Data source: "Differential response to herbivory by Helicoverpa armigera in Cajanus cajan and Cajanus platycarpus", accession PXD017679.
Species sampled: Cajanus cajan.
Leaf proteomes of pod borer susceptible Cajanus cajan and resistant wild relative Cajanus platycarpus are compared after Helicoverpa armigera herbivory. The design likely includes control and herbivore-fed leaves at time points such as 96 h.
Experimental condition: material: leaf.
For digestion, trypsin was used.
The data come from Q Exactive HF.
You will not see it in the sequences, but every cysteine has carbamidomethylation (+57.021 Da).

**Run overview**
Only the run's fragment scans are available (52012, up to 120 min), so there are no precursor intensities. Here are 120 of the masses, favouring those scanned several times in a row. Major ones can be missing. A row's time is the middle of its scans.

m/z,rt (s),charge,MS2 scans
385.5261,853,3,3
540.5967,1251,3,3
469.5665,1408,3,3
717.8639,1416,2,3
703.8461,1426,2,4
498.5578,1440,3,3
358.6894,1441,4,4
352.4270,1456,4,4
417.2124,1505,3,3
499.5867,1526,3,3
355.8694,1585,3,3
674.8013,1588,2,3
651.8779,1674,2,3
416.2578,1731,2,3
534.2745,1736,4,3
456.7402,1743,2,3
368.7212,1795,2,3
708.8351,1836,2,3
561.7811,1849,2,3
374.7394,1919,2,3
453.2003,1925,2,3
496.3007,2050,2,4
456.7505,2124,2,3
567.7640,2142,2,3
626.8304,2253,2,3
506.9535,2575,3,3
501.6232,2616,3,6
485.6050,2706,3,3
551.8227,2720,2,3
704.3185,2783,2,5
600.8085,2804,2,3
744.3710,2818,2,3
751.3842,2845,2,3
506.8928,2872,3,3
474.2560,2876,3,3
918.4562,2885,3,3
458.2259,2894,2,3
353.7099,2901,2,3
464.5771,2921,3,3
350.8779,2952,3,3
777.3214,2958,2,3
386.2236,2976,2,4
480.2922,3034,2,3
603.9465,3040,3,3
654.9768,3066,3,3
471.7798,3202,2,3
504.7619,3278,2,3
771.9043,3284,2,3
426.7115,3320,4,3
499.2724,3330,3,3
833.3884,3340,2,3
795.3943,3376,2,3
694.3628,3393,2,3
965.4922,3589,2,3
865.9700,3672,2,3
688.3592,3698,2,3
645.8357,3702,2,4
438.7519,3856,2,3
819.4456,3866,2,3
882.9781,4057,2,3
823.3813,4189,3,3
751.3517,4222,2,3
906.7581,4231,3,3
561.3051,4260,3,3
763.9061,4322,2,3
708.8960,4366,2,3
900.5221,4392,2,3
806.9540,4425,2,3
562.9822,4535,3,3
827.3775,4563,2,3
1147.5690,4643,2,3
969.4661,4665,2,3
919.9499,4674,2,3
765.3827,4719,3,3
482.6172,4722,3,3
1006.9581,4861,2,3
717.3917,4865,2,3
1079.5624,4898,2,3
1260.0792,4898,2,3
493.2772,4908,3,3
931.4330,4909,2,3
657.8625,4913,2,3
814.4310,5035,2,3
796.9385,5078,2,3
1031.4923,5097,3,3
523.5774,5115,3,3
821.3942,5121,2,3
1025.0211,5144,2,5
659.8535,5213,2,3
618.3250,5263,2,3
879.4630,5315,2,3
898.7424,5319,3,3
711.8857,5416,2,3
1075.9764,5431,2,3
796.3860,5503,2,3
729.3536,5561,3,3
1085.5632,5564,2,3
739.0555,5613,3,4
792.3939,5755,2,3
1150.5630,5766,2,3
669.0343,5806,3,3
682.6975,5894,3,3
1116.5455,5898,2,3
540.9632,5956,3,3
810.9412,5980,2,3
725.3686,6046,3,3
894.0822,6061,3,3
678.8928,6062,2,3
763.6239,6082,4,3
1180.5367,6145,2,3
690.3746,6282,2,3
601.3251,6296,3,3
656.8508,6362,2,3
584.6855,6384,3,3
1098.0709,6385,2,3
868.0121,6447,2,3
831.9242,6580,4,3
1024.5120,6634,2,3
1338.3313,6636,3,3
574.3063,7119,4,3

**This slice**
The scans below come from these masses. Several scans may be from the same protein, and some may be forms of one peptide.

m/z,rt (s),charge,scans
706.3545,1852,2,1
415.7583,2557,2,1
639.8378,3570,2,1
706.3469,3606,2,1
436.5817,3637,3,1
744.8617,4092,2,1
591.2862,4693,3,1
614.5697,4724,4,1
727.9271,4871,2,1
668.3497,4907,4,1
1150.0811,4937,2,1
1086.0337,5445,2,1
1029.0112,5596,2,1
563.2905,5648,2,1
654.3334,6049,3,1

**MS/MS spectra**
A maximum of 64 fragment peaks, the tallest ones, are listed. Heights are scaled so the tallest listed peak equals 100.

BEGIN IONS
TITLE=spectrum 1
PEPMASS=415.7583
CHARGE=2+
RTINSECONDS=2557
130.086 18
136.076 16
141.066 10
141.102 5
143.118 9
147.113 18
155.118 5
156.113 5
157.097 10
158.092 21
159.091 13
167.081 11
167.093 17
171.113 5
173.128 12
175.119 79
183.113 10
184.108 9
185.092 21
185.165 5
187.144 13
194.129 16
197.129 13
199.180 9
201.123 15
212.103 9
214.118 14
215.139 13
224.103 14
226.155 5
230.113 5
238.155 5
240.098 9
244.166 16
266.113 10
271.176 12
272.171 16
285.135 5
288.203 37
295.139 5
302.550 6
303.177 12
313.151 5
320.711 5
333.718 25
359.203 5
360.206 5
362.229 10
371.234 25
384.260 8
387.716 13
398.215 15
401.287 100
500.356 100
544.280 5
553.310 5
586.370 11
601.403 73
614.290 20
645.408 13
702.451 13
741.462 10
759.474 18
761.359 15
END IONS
Peak annotations: 175.119 = y1 +R, 288.203 = y2 +L, 401.287 = y3 +I, 500.356 = y4 +V, 601.403 = y5 +T, 702.451 = y6 +T, 759.474 = y7 +G, 230.113 = b3 +AGT, 158.092 = y1-NH3, 271.176 = y2-NH3, 384.260 = y3-NH3, 741.462 = y7-H2O, 371.234 = y7-H2O++, 212.103 = b3-H2O, 313.151 = b4-H2O, 173.128 = int TV-CO, 183.113 = int TV-H2O, 201.123 = int TV
Best match: AGTTVILR
Conf.: 99%

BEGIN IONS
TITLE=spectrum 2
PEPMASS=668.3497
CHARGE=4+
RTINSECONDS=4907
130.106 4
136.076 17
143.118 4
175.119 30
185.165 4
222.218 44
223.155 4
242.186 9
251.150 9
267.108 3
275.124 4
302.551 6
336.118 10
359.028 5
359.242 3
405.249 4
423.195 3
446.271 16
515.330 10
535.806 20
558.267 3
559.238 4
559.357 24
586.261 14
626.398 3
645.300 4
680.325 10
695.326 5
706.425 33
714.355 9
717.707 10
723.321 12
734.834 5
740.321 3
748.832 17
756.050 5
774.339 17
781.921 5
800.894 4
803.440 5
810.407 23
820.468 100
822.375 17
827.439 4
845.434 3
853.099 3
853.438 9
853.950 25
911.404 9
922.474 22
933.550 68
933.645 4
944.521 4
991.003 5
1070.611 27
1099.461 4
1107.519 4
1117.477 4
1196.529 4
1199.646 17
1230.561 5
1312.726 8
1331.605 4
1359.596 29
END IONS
Peak annotations: 175.119 = y1 +R, 359.242 = y3 +AI, 446.271 = y4 +S, 559.357 = y5 +L, 706.425 = y6 +F, 820.468 = y7 +N, 933.550 = y8 +L, 1070.611 = y9 +H, 535.806 = y9++, 1199.646 = y10 +E, 1312.726 = y11 +L, 781.921 = y13++ +SY, 853.950 = y15++ +GS, 922.474 = y16++ +H, 991.003 = y17++ +H, 717.707 = y19+++ +GL, 756.050 = y20+++ +D, 810.407 = y21+++ +Y, 853.099 = y22+++ +K, 242.186 = b2 +IK, 405.249 = b3 +Y, 827.439 = b7, 800.894 = b14++, 803.440 = y7-NH3, 845.434 = y15-NH3++, 223.155 = int LH-CO, 251.150 = int LH, 267.108 = int EH, 275.124 = int HH, 336.118 = int YDG, 423.195 = int DGLH, 136.076 = imm Y, 853.438 = y22+++ iso1
Best match: IKYDGLHHGSSYLEHLNFLSAIR
Conf.: 99%

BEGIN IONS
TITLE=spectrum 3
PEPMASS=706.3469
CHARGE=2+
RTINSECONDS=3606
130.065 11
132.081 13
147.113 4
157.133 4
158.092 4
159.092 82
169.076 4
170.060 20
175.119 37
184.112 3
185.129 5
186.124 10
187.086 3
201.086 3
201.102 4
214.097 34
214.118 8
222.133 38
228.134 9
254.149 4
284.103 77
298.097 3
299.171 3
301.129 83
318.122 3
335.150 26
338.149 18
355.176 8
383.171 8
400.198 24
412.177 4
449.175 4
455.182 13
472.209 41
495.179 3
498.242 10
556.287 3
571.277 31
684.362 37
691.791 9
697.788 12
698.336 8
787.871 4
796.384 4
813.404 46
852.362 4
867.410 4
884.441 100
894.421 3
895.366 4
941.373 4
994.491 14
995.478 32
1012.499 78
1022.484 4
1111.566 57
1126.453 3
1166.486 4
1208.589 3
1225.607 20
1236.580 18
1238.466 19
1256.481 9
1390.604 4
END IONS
Peak annotations: 175.119 = y1 +R, 335.150 = y2 +C, 472.209 = y3 +H, 571.277 = y4 +V, 684.362 = y5 +L, 813.404 = y6 +E, 884.441 = y7 +A, 1012.499 = y8 +Q, 1111.566 = y9 +V, 556.287 = y9++, 1225.607 = y10 +N, 301.129 = b2 +WN, 400.198 = b3 +V, 158.092 = y1-NH3, 318.122 = y2-NH3, 455.182 = y3-NH3, 796.384 = y6-NH3, 867.410 = y7-NH3, 994.491 = y8-H2O, 995.478 = y8-NH3, 498.242 = y8-NH3++, 1208.589 = y10-NH3, 284.103 = b2-NH3, 383.171 = b3-NH3, 186.124 = int NV-CO, 201.086 = int AE, 214.118 = int NV, 228.134 = int VQ, 298.097 = int HC, 299.171 = int VQA, 159.092 = imm W
Best match: WNVQAELVHCR
Conf.: 99%

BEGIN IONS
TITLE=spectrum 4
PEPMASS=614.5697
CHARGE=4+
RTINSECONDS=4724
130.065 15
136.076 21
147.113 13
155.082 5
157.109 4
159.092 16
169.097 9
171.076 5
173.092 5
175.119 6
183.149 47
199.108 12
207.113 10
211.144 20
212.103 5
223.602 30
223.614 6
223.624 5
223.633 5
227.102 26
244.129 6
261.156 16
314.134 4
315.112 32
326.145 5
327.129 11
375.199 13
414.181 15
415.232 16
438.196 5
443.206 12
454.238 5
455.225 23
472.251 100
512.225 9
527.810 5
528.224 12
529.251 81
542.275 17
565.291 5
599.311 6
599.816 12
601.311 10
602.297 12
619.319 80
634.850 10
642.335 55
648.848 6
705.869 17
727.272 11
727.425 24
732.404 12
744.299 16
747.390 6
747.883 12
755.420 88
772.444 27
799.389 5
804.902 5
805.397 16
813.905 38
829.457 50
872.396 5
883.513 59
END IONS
Peak annotations: 147.113 = y1 +K, 261.156 = y2 +N, 375.199 = y3 +N, 472.251 = y4 +P, 619.319 = y5 +F, 732.404 = y6 +I, 829.457 = y7 +P, 415.232 = y7++, 529.251 = b4, 642.335 = b5 +I, 755.420 = b6 +I, 883.513 = b7 +K, 599.311 = b10++ +PGC, 648.848 = b11++ +V, 705.869 = b12++ +N, 813.905 = b14++ +TD, 244.129 = y2-NH3, 454.238 = y4-H2O, 455.225 = y4-NH3, 602.297 = y5-NH3, 512.225 = b4-NH3, 747.390 = b13-H2O++, 747.883 = b13-NH3++, 804.902 = b14-H2O++, 805.397 = b14-NH3++, 727.425 = a6, 155.082 = int PG, 183.149 = int PI-CO, 211.144 = int PI, 212.103 = int PN, 314.134 = int TDP, 315.112 = int PGC, 326.145 = int PNN, 414.181 = int PGCV, 443.206 = int KPGC, 528.224 = int PGCVN, 159.092 = imm W
Best match: RWADIIKPGCVNTDPIFPNNK
Conf.: 99%

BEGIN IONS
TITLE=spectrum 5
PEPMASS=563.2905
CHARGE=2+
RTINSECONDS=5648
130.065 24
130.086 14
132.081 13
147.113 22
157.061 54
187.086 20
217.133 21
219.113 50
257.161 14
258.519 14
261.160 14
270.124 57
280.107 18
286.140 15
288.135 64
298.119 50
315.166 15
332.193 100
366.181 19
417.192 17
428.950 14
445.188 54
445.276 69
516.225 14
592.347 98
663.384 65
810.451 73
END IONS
Peak annotations: 147.113 = y1 +K, 332.193 = y3 +GQ, 445.276 = y4 +L, 592.347 = y5 +F, 663.384 = y6 +A, 810.451 = y7 +F, 130.086 = y1-NH3, 257.161 = y2-H2O, 315.166 = y3-NH3, 298.119 = b2-H2O, 445.188 = b3-H2O, 516.225 = b4-H2O, 288.135 = a2, 219.113 = int FA, 261.160 = int FL, 366.181 = int FAF
Best match: EWFAFLGQK
Conf.: 99%

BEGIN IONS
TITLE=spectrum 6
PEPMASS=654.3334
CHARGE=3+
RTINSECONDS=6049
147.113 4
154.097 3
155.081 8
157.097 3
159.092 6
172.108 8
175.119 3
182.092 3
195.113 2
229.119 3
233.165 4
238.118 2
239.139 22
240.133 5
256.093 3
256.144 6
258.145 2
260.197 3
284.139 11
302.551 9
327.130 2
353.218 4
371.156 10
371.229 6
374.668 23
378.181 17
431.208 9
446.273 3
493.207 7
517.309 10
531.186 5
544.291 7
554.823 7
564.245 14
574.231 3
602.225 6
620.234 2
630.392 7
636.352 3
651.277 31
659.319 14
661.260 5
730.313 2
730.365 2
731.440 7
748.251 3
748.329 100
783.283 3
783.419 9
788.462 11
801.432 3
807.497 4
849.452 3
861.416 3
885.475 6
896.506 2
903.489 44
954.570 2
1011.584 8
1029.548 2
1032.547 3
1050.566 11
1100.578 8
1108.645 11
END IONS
Peak annotations: 147.113 = y1 +K, 378.181 = y3 +CA, 493.207 = y4 +D, 564.245 = y5 +A, 651.277 = y6 +S, 748.329 = y7 +P, 374.668 = y7++, 861.416 = y8 +L, 431.208 = y8++, 258.145 = b2 +EK, 371.229 = b3 +L, 801.432 = b6 +PWF, 1029.548 = b8 +LD, 1100.578 = b9 +A, 730.313 = y7-H2O, 240.133 = b2-H2O, 353.218 = b3-H2O, 636.352 = b5-H2O, 783.419 = b6-H2O, 896.506 = b7-H2O, 229.119 = int LD, 256.144 = int PW-CO, 284.139 = int PW, 371.156 = int PSAD, 531.186 = int PSADC, 544.291 = int LPWF, 602.225 = int PSADCA, 659.319 = int PWFLD, 159.092 = imm W
Best match: EKLPWFLDALPSADCAK
Conf.: 99%

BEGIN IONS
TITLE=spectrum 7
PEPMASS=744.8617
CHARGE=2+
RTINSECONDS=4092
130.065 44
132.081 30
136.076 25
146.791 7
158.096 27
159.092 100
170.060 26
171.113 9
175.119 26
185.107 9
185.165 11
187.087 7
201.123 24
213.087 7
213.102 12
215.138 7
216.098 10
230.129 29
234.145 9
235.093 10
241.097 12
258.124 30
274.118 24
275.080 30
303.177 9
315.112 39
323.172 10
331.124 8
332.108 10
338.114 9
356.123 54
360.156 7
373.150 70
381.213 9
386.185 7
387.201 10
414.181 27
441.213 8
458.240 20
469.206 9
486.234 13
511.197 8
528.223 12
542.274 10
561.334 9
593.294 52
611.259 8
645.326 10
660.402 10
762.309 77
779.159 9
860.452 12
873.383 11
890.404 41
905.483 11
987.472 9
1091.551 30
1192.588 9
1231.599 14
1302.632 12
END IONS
Peak annotations: 235.093 = y2 +TD, 762.309 = y7, 890.404 = y8 +K, 1231.599 = y11 +DII, 1302.632 = y12 +A, 258.124 = b2 +WA, 373.150 = b3 +D, 486.234 = b4 +I, 331.124 = y3-H2O, 332.108 = y3-NH3, 873.383 = y8-NH3, 230.129 = a2, 458.240 = a4, 315.112 = int PGC, 414.181 = int PGCV, 528.223 = int PGCVN, 159.092 = imm W
Best match: WADIIKPGCVNTD
Conf.: 99%

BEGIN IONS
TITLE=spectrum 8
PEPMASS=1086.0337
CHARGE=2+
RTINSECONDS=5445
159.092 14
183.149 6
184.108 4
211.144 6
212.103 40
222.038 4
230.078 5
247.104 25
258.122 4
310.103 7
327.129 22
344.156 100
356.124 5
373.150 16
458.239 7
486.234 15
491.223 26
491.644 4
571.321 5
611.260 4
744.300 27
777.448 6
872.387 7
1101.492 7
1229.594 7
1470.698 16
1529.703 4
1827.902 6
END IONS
Compared with scan 7, the neutral mass is about 682.34 Da heavier. The peaks in common include that scan's b2, b3 and b4.
Peak annotations: 247.104 = y2 +NN, 344.156 = y3 +P, 491.223 = y4 +F, 258.122 = b2 +WA, 373.150 = b3 +D, 486.234 = b4 +I, 1470.698 = b13, 1827.902 = b16 +PIF, 230.078 = y2-NH3, 327.129 = y3-NH3, 458.239 = a4, 183.149 = int PI-CO, 184.108 = int PN-CO, 211.144 = int PI, 212.103 = int PN, 159.092 = imm W
Best match: WADIIKPGCVNTDPIFPNN
Conf.: 90%

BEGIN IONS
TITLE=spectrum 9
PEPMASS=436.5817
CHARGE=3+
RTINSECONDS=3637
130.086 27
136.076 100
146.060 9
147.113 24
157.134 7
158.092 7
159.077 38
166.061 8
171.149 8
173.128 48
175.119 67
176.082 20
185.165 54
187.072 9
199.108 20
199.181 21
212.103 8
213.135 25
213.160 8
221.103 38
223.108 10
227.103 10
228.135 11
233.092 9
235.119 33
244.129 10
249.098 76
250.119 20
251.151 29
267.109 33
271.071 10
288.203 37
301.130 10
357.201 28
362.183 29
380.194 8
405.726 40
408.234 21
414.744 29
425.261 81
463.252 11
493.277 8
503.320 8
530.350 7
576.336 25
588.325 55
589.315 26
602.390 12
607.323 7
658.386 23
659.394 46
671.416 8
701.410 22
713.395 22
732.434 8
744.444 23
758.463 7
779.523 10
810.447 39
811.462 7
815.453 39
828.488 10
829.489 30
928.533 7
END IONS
Peak annotations: 175.119 = y1 +R, 288.203 = y2 +L, 425.261 = y3 +H, 213.135 = y3++, 588.325 = y4 +Y, 701.410 = y5 +L, 815.453 = y6 +N, 408.234 = y6++, 928.533 = y7 +L, 267.109 = b2 +EH, 380.194 = b3 +L, 493.277 = b4 +L, 607.323 = b5 +N, 158.092 = y1-NH3, 249.098 = b2-H2O, 362.183 = b3-H2O, 589.315 = b5-H2O, 228.135 = int LN, 251.151 = int HL, 301.130 = int YH, 136.076 = imm Y
Best match: EHLLNLYHLR
Conf.: 90%

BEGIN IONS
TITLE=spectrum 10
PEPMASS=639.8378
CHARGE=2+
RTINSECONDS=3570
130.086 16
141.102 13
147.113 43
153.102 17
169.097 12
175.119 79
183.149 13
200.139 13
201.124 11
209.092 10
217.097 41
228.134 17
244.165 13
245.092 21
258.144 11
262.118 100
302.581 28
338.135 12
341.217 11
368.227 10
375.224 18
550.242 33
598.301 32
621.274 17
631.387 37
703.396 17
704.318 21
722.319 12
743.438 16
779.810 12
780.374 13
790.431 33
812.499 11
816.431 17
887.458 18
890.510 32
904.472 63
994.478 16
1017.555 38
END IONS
Peak annotations: 147.113 = y1 +K, 375.224 = y3 +VE, 703.396 = y7, 790.431 = y8 +S, 904.472 = y9 +N, 1017.555 = y10 +I, 262.118 = b2 +FN, 130.086 = y1-NH3, 258.144 = y2-H2O, 245.092 = b2-NH3
Best match: FNINSGGTLVEK
Conf.: 98%

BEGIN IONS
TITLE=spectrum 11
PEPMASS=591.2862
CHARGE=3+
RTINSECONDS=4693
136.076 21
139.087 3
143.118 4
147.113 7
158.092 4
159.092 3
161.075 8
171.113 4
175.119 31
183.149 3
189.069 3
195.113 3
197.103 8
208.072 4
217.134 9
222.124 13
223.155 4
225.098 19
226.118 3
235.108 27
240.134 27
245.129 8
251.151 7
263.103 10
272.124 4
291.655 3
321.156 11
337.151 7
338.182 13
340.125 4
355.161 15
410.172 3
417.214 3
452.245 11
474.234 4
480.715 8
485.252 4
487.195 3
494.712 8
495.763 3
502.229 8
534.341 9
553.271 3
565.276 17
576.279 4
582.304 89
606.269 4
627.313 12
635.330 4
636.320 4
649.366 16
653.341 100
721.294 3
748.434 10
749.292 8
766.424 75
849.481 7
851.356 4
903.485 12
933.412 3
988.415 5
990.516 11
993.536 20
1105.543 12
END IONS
Peak annotations: 175.119 = y1 +R, 338.182 = y2 +Y, 485.252 = y3 +F, 582.304 = y4 +P, 291.655 = y4++, 653.341 = y5 +A, 766.424 = y6 +L, 903.485 = y7 +H, 452.245 = y7++, 990.516 = y8 +S, 495.763 = y8++, 1105.543 = y9 +D, 553.271 = y9++, 158.092 = y1-NH3, 321.156 = y2-NH3, 565.276 = y4-NH3, 636.320 = y5-NH3, 240.134 = b2-H2O, 355.161 = b3-H2O, 502.229 = b4-H2O, 851.356 = b7-H2O, 988.415 = b8-H2O, 494.712 = b8-H2O++, 197.103 = int SH-CO, 217.134 = int PF-CO, 223.155 = int HL-CO, 225.098 = int SH, 235.108 = int DF-CO, 245.129 = int PF, 251.151 = int HL, 263.103 = int DF, 340.125 = int DSH, 410.172 = int DFF, 487.195 = int FDSH, 136.076 = imm Y
Best match: EKDFFDSHLAPFYR
Conf.: 99%

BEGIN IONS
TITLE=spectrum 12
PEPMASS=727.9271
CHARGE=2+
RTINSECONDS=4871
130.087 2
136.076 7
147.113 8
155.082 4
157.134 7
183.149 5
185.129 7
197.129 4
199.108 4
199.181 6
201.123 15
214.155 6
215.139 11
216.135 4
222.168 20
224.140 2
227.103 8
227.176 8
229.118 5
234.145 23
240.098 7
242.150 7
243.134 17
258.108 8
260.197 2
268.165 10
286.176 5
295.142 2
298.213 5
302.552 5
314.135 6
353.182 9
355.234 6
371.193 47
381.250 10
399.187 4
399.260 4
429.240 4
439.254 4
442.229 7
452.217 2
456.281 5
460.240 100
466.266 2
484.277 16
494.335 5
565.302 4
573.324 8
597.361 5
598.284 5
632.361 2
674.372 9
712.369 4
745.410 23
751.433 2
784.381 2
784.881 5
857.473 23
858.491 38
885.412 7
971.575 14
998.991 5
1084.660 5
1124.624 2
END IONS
Peak annotations: 147.113 = y1 +K, 234.145 = y2 +S, 460.240 = y4 +PE, 573.324 = y5 +I, 674.372 = y6 +T, 745.410 = y7 +A, 858.491 = y8 +I, 971.575 = y9 +I, 1084.660 = y10 +L, 243.134 = b2 +IE, 371.193 = b3 +Q, 484.277 = b4 +L, 597.361 = b5 +I, 130.087 = y1-NH3, 216.135 = y2-H2O, 442.229 = y4-H2O, 353.182 = b3-H2O, 466.266 = b4-H2O, 215.139 = a2, 456.281 = a4, 157.134 = int IA-CO, 185.129 = int IA, 199.108 = int PE-CO, 199.181 = int LI-CO, 214.155 = int QL-CO, 227.103 = int PE, 227.176 = int LI, 240.098 = int EQ-H2O, 242.150 = int QL, 258.108 = int EQ, 268.165 = int IAT-H2O, 286.176 = int IAT, 298.213 = int IIA, 314.135 = int PES, 355.234 = int QLI, 399.260 = int IIAT
Best match: IEQLIIATIPESK
Conf.: 99%

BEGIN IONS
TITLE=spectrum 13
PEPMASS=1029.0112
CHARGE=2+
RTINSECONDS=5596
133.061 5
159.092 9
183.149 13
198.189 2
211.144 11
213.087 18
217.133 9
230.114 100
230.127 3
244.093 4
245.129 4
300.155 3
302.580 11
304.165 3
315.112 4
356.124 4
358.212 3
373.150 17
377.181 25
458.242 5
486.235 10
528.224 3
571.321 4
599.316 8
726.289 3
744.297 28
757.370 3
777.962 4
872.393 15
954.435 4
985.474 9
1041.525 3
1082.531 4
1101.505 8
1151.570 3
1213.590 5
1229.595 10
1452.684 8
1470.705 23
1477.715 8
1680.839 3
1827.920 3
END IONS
Compared with scan 8, the neutral mass is about 114.05 Da lighter. Recurring here: that scan's b3, b4, b13 and b16. Shifted by that mass: that scan's y2 to 133.061 (y1 here), y3 to 230.114 (y2 here), y4 to 377.181 (y3 here).
Peak annotations: 133.061 = y1 +N, 230.114 = y2 +P, 377.181 = y3 +F, 373.150 = b3 +WAD, 486.235 = b4 +I, 599.316 = b5 +I, 1041.525 = b9, 1470.705 = b13, 1680.839 = b15 +PI, 1827.920 = b16 +F, 213.087 = y2-NH3, 1452.684 = b13-H2O, 230.127 = a2, 458.242 = a4, 571.321 = a5, 183.149 = int PI-CO, 211.144 = int PI, 217.133 = int FP-CO, 245.129 = int FP, 300.155 = int ADI, 315.112 = int PGC, 358.212 = int PIF, 528.224 = int PGCVN, 159.092 = imm W
Best match: WADIIKPGCVNTDPIFPN
Conf.: 90%

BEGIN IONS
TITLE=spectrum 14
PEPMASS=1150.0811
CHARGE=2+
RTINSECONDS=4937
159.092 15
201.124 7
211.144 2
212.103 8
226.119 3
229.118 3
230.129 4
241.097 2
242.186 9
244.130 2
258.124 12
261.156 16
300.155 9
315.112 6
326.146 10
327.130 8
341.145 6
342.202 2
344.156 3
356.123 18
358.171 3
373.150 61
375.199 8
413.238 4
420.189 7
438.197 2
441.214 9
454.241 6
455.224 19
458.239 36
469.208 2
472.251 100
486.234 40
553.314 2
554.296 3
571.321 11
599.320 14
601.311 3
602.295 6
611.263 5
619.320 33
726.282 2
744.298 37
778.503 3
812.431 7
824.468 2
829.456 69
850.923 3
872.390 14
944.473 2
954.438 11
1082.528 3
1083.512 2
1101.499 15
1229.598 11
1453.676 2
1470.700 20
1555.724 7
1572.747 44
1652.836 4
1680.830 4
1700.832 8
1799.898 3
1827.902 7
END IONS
Relative to scan 8, the neutral mass is about 128.09 Da heavier. Recurring here: that scan's b2, b3, b4, b13 and b16. Shifted by that mass: that scan's y2 to 375.199 (y3 here), y3 to 472.251 (y4 here), y4 to 619.320 (y5 here).
Peak annotations: 261.156 = y2 +NK, 375.199 = y3 +N, 472.251 = y4 +P, 619.320 = y5 +F, 829.456 = y7 +PI, 944.473 = y8 +D, 1572.747 = y14, 1700.832 = y15 +K, 850.923 = y15++, 258.124 = b2 +WA, 373.150 = b3 +D, 486.234 = b4 +I, 599.320 = b5 +I, 824.468 = b7 +KP, 1470.700 = b13, 1680.830 = b15 +PI, 1827.902 = b16 +F, 244.130 = y2-NH3, 358.171 = y3-NH3, 454.241 = y4-H2O, 455.224 = y4-NH3, 602.295 = y5-NH3, 812.431 = y7-NH3, 1555.724 = y14-NH3, 1453.676 = b13-NH3, 230.129 = a2, 458.239 = a4, 571.321 = a5, 1652.836 = a15, 201.124 = int DI-CO, 211.144 = int PI, 212.103 = int PN, 229.118 = int DI, 242.186 = int IK, 300.155 = int ADI, 315.112 = int PGC, 326.146 = int PNN, 342.202 = int DII, 413.238 = int ADII, 159.092 = imm W
Best match: WADIIKPGCVNTDPIFPNNK
Conf.: 99%

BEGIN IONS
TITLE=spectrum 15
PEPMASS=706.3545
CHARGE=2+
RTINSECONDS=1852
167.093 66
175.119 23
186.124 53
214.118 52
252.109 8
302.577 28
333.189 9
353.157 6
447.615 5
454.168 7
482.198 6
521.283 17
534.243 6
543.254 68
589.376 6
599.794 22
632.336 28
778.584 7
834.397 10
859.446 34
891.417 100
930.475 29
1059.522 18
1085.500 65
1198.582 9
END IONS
Peak annotations: no ion series assigned
Best match: no peptide assigned
Some peaks fit a peptide that may have been co-isolated: GASHEAPFSQPQR (2+), giving 175.119 = y1, 353.157 = b4, 482.198 = b5, 859.446 = y7, 930.475 = y8, 1059.522 = y9

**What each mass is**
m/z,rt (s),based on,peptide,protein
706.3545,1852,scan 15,no label,-
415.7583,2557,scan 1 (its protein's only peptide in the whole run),AGTTVILR,Uncharacterized protein At4g28440 family (A0A151SAS0) (rests on one peptide)
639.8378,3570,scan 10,FNINSGGTLVEK,Rhizopine catabolism protein mocA (A0A151SKP8)
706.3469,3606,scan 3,WNVQAELVHCR,"Chlorophyll a-b binding protein, chloroplastic (A0A151RB19)"
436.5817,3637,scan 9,EHLLNLYHLR,Rhizopine catabolism protein mocA (A0A151SKP8)
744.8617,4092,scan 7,WADIIKPGCVNTD,"Chlorophyll a-b binding protein, chloroplastic (A0A151RB19)"
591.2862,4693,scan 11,EKDFFDSHLAPFYR,Niemann-Pick C1 protein (A0A151RF25)
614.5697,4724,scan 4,RWADIIKPGCVNTDPIFPNNK,"Chlorophyll a-b binding protein, chloroplastic (A0A151RB19)"
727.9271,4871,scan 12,IEQLIIATIPESK,Niemann-Pick C1 protein (A0A151RF25)
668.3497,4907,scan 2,IKYDGLHHGSSYLEHLNFLSAIR,Rhizopine catabolism protein mocA (A0A151SKP8)
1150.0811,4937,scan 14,WADIIKPGCVNTDPIFPNNK,"Chlorophyll a-b binding protein, chloroplastic (A0A151RB19)"
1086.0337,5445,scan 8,WADIIKPGCVNTDPIFPNN,"Chlorophyll a-b binding protein, chloroplastic (A0A151RB19)"
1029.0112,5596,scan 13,WADIIKPGCVNTDPIFPN,"Chlorophyll a-b binding protein, chloroplastic (A0A151RB19)"
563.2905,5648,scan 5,EWFAFLGQK,Niemann-Pick C1 protein (A0A151RF25)
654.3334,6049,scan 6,EKLPWFLDALPSADCAK,Niemann-Pick C1 protein (A0A151RF25)

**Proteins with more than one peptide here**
- Scans 2, 9 and 10: 3 peptides of Rhizopine catabolism protein mocA (KK1_001589, A0A151SKP8). These scans cover residues 19-28, 179-190 and 304-326 of its 371 residues.
- Scans 3, 4, 7, 8, 13 and 14: 6 peptides of Chlorophyll a-b binding protein, chloroplastic (KK1_038953, A0A151RB19). These scans cover residues 127-137 and 193-213 of its 295 residues.
- Scans 5, 6, 11 and 12: 4 peptides of Niemann-Pick C1 protein (KK1_037559, A0A151RF25). These scans cover residues 158-166, 380-406 and 960-976 of its 1234 residues.